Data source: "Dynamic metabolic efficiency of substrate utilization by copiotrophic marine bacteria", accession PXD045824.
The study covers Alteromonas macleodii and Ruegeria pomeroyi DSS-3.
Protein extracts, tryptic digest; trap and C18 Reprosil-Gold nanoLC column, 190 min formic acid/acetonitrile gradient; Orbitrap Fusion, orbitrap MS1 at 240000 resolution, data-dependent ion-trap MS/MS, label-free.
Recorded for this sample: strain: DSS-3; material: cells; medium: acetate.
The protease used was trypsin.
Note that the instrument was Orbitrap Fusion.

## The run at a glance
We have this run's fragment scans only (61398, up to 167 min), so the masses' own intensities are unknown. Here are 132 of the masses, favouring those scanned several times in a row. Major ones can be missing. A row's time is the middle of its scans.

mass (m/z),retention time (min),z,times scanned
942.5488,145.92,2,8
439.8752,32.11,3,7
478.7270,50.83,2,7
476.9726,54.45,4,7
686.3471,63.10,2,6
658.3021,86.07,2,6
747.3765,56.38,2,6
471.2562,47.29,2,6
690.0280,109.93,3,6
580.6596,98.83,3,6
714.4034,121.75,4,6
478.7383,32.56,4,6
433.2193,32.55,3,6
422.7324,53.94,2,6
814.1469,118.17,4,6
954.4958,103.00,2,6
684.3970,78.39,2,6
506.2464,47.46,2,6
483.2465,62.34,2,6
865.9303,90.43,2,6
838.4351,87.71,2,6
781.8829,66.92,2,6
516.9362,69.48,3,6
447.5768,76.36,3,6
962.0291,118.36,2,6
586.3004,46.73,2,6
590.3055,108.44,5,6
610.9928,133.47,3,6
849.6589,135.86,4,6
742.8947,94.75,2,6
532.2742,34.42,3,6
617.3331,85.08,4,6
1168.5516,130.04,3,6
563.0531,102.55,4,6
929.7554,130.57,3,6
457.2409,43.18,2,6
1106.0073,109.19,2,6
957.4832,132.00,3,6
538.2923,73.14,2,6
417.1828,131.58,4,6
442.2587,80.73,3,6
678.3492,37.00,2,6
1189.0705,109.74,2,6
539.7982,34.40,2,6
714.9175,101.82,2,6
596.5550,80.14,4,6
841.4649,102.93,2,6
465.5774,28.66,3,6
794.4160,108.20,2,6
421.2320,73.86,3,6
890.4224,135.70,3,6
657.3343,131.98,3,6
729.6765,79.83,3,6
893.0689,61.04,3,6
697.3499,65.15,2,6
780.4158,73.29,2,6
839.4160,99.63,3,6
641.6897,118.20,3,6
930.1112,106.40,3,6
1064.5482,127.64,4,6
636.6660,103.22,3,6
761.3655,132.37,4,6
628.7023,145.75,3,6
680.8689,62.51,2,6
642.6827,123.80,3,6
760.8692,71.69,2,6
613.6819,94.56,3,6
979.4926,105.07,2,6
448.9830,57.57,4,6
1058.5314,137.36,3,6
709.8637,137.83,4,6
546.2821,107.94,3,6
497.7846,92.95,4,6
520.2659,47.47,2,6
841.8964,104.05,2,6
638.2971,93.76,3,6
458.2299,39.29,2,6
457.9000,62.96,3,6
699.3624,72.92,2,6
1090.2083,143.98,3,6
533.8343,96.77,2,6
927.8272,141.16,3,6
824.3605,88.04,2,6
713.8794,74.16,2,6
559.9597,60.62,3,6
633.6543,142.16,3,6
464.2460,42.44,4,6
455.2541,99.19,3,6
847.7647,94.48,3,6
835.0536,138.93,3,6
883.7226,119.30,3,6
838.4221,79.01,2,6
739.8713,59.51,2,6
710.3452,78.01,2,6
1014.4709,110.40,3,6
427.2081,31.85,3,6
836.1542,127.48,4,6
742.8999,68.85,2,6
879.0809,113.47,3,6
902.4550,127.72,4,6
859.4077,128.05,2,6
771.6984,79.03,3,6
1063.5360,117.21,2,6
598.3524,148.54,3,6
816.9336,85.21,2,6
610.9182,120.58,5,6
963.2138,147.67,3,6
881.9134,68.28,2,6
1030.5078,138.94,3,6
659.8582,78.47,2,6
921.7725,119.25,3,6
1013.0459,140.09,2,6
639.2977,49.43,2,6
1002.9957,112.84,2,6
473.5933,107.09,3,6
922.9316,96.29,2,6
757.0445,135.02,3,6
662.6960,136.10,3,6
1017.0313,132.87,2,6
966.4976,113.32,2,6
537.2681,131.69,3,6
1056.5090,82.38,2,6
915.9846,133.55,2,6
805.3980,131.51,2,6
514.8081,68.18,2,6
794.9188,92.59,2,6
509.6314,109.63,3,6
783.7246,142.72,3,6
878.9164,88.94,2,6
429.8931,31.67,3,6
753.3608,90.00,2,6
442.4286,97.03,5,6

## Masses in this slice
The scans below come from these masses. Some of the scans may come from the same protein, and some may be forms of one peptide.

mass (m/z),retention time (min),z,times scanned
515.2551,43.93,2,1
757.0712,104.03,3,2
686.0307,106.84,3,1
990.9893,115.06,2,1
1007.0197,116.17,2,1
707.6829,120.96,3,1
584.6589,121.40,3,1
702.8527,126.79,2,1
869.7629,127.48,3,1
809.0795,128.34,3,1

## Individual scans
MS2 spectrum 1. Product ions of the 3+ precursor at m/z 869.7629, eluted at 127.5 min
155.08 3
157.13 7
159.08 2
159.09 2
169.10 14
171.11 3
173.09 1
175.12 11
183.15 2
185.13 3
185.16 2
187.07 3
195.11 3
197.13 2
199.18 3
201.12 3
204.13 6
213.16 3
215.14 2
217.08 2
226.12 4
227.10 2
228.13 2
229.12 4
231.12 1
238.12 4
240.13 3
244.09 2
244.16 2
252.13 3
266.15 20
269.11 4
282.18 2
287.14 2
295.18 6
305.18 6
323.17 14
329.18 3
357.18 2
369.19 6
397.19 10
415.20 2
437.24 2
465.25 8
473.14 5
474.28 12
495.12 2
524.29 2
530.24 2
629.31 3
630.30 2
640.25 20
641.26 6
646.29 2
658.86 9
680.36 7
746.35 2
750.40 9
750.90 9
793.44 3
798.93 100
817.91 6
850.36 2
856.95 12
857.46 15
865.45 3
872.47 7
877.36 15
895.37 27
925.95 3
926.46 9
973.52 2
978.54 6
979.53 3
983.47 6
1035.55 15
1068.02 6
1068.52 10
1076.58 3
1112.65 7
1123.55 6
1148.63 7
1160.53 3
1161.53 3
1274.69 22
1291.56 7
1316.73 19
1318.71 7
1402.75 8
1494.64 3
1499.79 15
Likeliest peptide: HMGGAGEPGTPPAMPALGNALFDLTGK - 90%
Peak labels:
y4-NH3²⁺: 201.12
y2: 204.13
int PPA: 266.15
b2: 269.11
int PAL: 282.18
y3: 305.18
int PPAM: 397.19
int PALGNA: 524.29
b7: 640.25
b14²⁺: 646.29
y13²⁺: 658.86
y6: 680.36
y15-H2O²⁺: 750.90
y7: 793.44
y17²⁺: 856.95
y17²⁺ M+1: 857.46
b10-H2O: 877.36
b10: 895.37
y9: 978.54
y10: 1035.55
y11: 1148.63
b13: 1160.53
b13 M+1: 1161.53
b14: 1291.56
y13: 1316.73

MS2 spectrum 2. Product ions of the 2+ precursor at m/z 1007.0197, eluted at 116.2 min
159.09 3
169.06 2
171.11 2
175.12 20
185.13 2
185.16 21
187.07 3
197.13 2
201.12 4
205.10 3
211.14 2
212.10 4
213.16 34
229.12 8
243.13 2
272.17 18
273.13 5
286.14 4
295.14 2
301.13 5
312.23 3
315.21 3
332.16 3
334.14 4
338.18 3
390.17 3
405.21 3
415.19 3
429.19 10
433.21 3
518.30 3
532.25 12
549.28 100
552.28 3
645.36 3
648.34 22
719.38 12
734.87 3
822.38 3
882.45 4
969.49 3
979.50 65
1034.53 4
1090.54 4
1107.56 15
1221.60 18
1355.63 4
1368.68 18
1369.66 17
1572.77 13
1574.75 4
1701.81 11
Likeliest peptide: VLVEGFFNQPYAVPNYR - 90%
Peak labels:
int EG-H2O: 169.06
int AV: 171.11
y1: 175.12
a2: 185.16
int EG: 187.07
int VP: 197.13
int VE-CO: 201.12
int GF: 205.10
int PN: 212.10
b2: 213.16
int VE: 229.12
int VEG: 286.14
int FF: 295.14
b3: 312.23
int PYA: 332.16
int EGF: 334.14
y2: 338.18
int FNQ: 390.17
int VEGF: 433.21
y4-NH3: 532.25
y4: 549.28
b6: 645.36
y5: 648.34
y6: 719.38
y7: 882.45
y8: 979.50
b9: 1034.53
y9-NH3: 1090.54
y9: 1107.56
y10: 1221.60
y11: 1368.68
y13: 1572.77
y14: 1701.81

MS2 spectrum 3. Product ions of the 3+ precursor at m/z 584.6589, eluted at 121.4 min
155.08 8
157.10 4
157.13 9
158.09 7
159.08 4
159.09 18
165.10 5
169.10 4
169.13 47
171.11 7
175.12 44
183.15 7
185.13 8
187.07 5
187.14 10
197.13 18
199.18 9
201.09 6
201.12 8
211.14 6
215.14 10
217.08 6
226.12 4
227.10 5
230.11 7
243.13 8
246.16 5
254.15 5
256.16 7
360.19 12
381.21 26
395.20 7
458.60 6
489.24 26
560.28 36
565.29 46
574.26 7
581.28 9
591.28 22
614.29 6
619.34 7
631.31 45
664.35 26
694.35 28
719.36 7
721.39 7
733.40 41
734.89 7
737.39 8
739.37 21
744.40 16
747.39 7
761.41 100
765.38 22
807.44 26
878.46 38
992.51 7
Likeliest peptide: ISGHIADLAIPVGFWR - 99%
Peak labels:
int VG: 157.10
int IA-CO: 157.13
y1-NH3: 158.09
int AD-CO: 159.08
immonium W: 159.09
int PV-CO: 169.13
y1: 175.12
int IP-CO: 183.15
int IA: 185.13
int AD: 187.07
int PV: 197.13
b2: 201.12
int IP: 211.14
int PVG: 254.15
y6²⁺: 381.21
b4: 395.20
y4: 565.29
y5: 664.35
b7: 694.35
y6: 761.41
b8: 807.44
b9: 878.46
Looks chimeric with: AGTPVAEIEAALAAEGQR [z=3] - b3 230.11, y4 489.24, y5 560.28, y7 744.40

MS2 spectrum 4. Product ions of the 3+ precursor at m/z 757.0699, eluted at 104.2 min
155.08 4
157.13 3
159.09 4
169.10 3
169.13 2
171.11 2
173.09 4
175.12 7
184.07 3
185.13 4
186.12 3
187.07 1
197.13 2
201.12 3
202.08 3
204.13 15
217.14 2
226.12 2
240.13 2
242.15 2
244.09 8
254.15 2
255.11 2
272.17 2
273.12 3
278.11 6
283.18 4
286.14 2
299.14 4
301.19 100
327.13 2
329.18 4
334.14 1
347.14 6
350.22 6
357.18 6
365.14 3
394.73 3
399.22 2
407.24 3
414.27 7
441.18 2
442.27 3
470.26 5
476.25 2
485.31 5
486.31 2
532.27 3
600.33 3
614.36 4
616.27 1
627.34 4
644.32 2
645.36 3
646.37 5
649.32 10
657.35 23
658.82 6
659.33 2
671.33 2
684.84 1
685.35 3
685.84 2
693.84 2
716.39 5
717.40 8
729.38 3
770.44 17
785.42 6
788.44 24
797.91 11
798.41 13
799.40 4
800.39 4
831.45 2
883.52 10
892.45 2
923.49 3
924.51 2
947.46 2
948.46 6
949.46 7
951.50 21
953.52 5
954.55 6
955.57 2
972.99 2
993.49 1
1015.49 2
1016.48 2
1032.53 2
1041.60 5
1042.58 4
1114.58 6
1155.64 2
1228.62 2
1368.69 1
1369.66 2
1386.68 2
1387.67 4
Likeliest peptide: VLHGPAAAAYYNSALLGDALPGK - 99%
Peak labels:
int GP: 155.08
int AL-CO: 157.13
int PA: 169.10
int LG: 171.11
int NS-H2O: 184.07
int AL: 185.13
y2-H2O: 186.12
int DA: 187.07
int NS: 202.08
y2: 204.13
int GPA: 226.12
int PAA: 240.13
int GDA: 244.09
int NSA-H2O: 255.11
int NSA: 273.12
int YN: 278.11
y3-H2O: 283.18
int LGD: 286.14
int YY-CO: 299.14
y3: 301.19
int YY: 327.13
y7²⁺: 329.18
int YNS-H2O: 347.14
b3: 350.22
int LGDA: 357.18
int YNS: 365.14
b9²⁺: 394.73
int LLGD: 399.22
b4: 407.24
y4: 414.27
int YYN: 441.18
y9²⁺: 442.27
b10²⁺: 476.25
y5: 485.31
y6: 600.33
b7: 646.37
b13-H2O²⁺: 649.32
y7: 657.35
b14-H2O²⁺: 684.84
b14²⁺: 693.84
b8: 717.40
y8: 770.44
b9: 788.44
b16-H2O²⁺: 797.91
b16-NH3²⁺: 798.41
y9: 883.52
b10: 951.50
y10: 954.55
y11: 1041.60
y12: 1155.64
b12: 1228.62
b14-NH3: 1369.66
b14: 1386.68

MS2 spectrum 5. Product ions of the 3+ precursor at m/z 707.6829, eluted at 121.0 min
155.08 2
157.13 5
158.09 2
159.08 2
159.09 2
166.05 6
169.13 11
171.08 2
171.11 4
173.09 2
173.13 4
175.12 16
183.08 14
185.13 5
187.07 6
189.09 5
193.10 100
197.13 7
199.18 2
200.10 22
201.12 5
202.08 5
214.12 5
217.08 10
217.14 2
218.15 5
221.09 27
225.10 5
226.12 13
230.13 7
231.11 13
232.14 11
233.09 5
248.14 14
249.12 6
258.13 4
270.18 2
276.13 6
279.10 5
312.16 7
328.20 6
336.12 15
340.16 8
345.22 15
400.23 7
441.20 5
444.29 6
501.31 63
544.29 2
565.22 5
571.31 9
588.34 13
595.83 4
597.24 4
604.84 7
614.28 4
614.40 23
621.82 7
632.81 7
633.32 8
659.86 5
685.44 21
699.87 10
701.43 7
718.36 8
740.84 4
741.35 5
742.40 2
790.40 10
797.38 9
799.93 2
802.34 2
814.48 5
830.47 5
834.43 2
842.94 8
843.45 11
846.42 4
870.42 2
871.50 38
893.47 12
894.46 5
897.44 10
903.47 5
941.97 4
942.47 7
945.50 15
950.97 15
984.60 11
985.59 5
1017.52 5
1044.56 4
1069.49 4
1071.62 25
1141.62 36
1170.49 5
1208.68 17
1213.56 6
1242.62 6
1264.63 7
Likeliest peptide: GYDTSNFQHSLGEALGVIGR - 99%
Peak labels:
int AL-CO: 157.13
y1-NH3: 158.09
int GE-CO: 159.08
int TS-H2O: 171.08
int LG: 171.11
int SL-CO: 173.13
y1: 175.12
int AL: 185.13
int GE: 187.07
int TS: 189.09
a2: 193.10
int SL: 201.12
int SN: 202.08
int DT: 217.08
b2: 221.09
int HS: 225.10
y2: 232.14
int FQ-CO: 248.14
int LGV: 270.18
int FQ: 276.13
int YD: 279.10
y3-NH3: 328.20
b3: 336.12
y3: 345.22
y4: 444.29
y5: 501.31
y12-H2O²⁺: 595.83
y12²⁺: 604.84
y6: 614.40
y13-H2O²⁺: 659.86
y7: 685.44
y14²⁺: 742.40
y8: 814.48
y16-NH3²⁺: 834.43
y16²⁺: 842.94
y16²⁺ M+1: 843.45
y9: 871.50
y17²⁺: 893.47
y18-H2O²⁺: 941.97
y18-NH3²⁺: 942.47
y18²⁺: 950.97
y11: 1071.62
y12: 1208.68

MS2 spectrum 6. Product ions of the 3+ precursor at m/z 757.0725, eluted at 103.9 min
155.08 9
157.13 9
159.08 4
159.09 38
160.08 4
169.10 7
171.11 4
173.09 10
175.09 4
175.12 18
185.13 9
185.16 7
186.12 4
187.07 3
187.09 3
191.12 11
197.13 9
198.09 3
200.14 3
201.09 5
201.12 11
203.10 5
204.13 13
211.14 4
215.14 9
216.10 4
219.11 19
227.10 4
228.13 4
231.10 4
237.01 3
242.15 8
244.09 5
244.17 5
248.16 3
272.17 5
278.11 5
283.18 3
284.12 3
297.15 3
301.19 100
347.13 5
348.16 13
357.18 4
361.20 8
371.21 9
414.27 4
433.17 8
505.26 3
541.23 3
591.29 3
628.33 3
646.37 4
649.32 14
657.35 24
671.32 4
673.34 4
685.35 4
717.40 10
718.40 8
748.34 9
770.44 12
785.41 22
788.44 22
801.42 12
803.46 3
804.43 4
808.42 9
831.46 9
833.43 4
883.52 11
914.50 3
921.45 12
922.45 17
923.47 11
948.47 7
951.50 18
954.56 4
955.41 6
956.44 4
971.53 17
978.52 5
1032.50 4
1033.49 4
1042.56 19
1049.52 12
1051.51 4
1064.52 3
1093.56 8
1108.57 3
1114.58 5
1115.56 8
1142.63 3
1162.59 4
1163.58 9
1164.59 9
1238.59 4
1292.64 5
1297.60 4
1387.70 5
The same precursor as scan 4 and at about the same time. Recurring here: that scan's b10, y2, y3, y4, y7, y8, y9 and y10.
Likeliest peptide: VLHGPAAAAYYNSALLGDALPGK - 99%
Peak labels:
a2: 185.16
y2-H2O: 186.12
y2: 204.13
int GDA: 244.09
y3-H2O: 283.18
int GPAA: 297.15
y3: 301.19
int LGDA: 357.18
y4: 414.27
b7: 646.37
b13-H2O²⁺: 649.32
y7: 657.35
b8: 717.40
y8: 770.44
b9: 788.44
y9: 883.52
y19-NH3²⁺: 923.47
b10: 951.50
y10: 954.56
b11: 1114.58

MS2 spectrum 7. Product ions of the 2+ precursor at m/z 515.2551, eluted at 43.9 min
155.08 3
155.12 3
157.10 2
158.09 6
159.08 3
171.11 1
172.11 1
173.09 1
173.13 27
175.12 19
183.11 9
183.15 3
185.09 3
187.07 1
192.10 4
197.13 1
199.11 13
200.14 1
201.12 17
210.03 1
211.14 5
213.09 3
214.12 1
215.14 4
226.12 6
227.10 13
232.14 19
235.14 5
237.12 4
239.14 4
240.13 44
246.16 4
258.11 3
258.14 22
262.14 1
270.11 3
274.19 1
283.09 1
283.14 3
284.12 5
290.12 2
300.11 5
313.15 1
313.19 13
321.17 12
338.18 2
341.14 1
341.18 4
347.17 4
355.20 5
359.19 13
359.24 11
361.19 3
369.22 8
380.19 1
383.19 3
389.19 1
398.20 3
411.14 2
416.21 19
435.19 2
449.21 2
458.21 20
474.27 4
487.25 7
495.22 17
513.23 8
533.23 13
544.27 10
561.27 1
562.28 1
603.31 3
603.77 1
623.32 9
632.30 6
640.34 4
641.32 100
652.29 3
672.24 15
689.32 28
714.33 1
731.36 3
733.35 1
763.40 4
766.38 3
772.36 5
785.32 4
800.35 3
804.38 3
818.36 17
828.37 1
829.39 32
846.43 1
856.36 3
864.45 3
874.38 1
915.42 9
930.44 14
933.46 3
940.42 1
Likeliest peptide: VTGMPGAGPDK - 99%
Peak labels:
int PG: 155.08
int TG: 159.08
a2: 173.13
b2-H2O: 183.11
int PD-CO: 185.09
b2: 201.12
int PD: 213.09
int PGA: 226.12
b3-H2O: 240.13
b3: 258.14
y2: 262.14
int GPD: 270.11
int PGAG: 283.14
int TGM: 290.12
y7²⁺: 321.17
int AGPD: 341.14
y3-H2O: 341.18
y3: 359.19
a4: 361.19
int PGAGP: 380.19
b4: 389.19
y4-H2O: 398.20
y4: 416.21
y5: 487.25
int PGAGPD: 495.22
y6: 544.27
y7-H2O: 623.32
y7: 641.32
y8: 772.36
y9: 829.39
y10: 930.44

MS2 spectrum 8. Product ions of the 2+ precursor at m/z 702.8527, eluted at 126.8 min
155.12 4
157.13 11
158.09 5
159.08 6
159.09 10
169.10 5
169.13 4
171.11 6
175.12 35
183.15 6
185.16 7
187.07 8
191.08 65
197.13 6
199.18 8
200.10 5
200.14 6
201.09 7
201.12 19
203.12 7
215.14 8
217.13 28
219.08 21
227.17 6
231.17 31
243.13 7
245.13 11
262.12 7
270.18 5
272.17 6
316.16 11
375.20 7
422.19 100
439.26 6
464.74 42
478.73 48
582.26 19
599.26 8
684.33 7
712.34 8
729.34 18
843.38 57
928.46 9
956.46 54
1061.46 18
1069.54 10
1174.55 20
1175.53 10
Likeliest peptide: SMPFAEHFNLLV - 90%
Peak labels:
a2: 191.08
b2: 219.08
y2: 231.17
b9: 1061.46
b10: 1174.55

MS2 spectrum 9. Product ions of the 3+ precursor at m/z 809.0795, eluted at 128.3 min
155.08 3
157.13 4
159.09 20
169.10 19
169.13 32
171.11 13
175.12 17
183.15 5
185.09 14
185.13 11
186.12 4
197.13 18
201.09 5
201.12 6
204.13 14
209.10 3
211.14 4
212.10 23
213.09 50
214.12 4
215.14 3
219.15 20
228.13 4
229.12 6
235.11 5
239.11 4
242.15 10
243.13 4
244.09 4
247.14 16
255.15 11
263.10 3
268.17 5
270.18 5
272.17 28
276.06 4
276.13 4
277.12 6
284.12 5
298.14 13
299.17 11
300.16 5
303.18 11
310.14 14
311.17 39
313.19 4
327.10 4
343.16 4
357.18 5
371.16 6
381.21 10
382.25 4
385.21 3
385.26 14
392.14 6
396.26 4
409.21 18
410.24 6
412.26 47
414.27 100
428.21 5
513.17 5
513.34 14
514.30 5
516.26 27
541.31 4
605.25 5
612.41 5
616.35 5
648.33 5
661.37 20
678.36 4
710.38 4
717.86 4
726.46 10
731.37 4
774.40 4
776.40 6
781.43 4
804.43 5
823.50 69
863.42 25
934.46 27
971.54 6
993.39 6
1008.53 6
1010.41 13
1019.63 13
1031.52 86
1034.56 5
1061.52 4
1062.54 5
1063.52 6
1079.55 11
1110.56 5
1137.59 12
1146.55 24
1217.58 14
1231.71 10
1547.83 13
Likeliest peptide: LDNFDFEELAPDPVPNVVPLGK - 99%
Peak labels:
y2-H2O: 186.12
a2: 201.12
y2: 204.13
b2: 229.12
int PLG: 268.17
int APD: 284.12
int PDP: 310.14
int VPN: 311.17
int NVV: 313.19
b3: 343.16
int DFE: 392.14
y4-H2O: 396.26
int PDPV: 409.21
int VPNV: 410.24
y8²⁺: 412.26
y4: 414.27
y5: 513.34
y6: 612.41
y12²⁺: 616.35
y7: 726.46
y8: 823.50
b8-NH3: 993.39
b8: 1010.41
y10: 1019.63
y12: 1231.71

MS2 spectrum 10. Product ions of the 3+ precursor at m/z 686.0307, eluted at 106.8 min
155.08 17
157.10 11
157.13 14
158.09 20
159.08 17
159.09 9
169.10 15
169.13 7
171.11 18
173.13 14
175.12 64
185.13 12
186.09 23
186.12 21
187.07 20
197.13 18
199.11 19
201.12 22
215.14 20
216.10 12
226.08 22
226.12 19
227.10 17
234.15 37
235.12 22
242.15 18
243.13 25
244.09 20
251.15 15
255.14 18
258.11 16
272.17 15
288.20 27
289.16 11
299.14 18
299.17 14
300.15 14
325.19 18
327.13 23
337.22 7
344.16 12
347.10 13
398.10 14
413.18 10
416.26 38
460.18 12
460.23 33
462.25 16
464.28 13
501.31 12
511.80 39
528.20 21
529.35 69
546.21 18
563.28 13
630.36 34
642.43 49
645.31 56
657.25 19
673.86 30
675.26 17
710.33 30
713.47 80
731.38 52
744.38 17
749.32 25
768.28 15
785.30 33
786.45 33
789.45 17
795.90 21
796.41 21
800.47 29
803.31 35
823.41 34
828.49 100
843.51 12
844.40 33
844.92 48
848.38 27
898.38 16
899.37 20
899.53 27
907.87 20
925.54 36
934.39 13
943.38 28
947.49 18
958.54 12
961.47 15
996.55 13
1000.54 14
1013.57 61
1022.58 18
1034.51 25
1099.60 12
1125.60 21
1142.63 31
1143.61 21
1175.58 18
Likeliest peptide: ADC[+57.0215]LIHLPNPPGPIVIDSK - 99%
Peak labels:
a2: 159.08
b2: 187.07
y2: 234.15
b3: 347.10
b4: 460.18
y4: 462.25
y10²⁺: 511.80
b6: 710.33
b7: 823.41
y8: 828.49
y9: 925.54
y10: 1022.58
b9: 1034.51
Looks chimeric with: QSGASDEQLENADALLQLR [z=3] - y1 175.12, b2 216.10, y2 288.20, b4 344.16, y3 416.26, y4 529.35, b6 546.21, y5 642.43, b7 675.26, y6 713.47, b8 803.31, y8 899.53, y9 1013.57

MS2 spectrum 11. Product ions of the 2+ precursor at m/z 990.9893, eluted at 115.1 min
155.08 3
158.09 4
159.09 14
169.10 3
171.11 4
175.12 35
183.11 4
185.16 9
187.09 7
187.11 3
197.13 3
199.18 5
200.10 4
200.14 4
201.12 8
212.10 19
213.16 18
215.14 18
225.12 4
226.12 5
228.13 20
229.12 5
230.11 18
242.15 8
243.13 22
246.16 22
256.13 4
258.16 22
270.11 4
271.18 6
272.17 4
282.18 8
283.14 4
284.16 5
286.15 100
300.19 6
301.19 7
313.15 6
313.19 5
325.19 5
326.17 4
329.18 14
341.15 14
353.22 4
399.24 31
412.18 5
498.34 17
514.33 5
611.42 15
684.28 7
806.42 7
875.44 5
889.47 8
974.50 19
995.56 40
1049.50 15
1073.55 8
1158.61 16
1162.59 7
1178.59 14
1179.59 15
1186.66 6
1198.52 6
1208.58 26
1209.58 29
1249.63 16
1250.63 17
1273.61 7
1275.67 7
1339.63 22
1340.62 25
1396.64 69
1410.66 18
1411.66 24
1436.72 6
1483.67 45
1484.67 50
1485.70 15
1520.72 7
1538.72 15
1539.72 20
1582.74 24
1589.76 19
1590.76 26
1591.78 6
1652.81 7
Likeliest peptide: VWIVSPTTC[+57.0215]MATLNTMR - 90%
Peak labels:
y1-NH3: 158.09
immonium W: 159.09
y1: 175.12
a2: 258.16
int IVS-H2O: 282.18
int VSP: 284.16
b2: 286.15
int IVS: 300.19
int TLN: 329.18
b3: 399.24
y7: 806.42
y12: 1396.64
y13: 1483.67
y13 M+1: 1484.67
y14: 1582.74
Looks chimeric with: AGVYPDQAGFAATWALDAR [z=2] - b3 228.13, y2 246.16, y9 974.50, y11 1178.59, y12 1249.63, y15 1589.76

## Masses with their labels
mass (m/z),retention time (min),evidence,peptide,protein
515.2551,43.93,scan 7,VTGMPGAGPDK,"Isoquinoline 1-oxidoreductase, beta subunit, putative (Q5LPM1)"
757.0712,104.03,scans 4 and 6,VLHGPAAAAYYNSALLGDALPGK,"Isoquinoline 1-oxidoreductase, beta subunit, putative (Q5LPM1)"
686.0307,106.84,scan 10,ADC[+57.0215]LIHLPNPPGPIVIDSK,DNA recombination protein RmuC homolog (Q5LN51)
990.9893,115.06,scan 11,VWIVSPTTC[+57.0215]MATLNTMR,DNA recombination protein RmuC homolog (Q5LN51)
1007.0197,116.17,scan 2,VLVEGFFNQPYAVPNYR,"Isoquinoline 1-oxidoreductase, beta subunit, putative (Q5LPM1)"
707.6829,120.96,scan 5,GYDTSNFQHSLGEALGVIGR,"Isoquinoline 1-oxidoreductase, beta subunit, putative (Q5LPM1)"
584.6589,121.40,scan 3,ISGHIADLAIPVGFWR,"Isoquinoline 1-oxidoreductase, beta subunit, putative (Q5LPM1)"
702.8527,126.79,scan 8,SMPFAEHFNLLV,"Isoquinoline 1-oxidoreductase, beta subunit, putative (Q5LPM1)"
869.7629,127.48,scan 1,HMGGAGEPGTPPAMPALGNALFDLTGK,"Isoquinoline 1-oxidoreductase, beta subunit, putative (Q5LPM1)"
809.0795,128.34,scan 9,LDNFDFEELAPDPVPNVVPLGK,DNA recombination protein RmuC homolog (Q5LN51)

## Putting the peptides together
- Scans 1, 2, 3, 4, 5, 6, 7 and 8: 7 peptides of Isoquinoline 1-oxidoreductase, beta subunit, putative (SPO2827, Q5LPM1). These scans cover residues 92-134, 497-540, 705-731 and 735-746 of its 746 residues.
- Scans 9, 10 and 11: 3 peptides of DNA recombination protein RmuC homolog (SPO3361, Q5LN51). These scans cover residues 211-229, 308-324 and 388-409 of its 412 residues.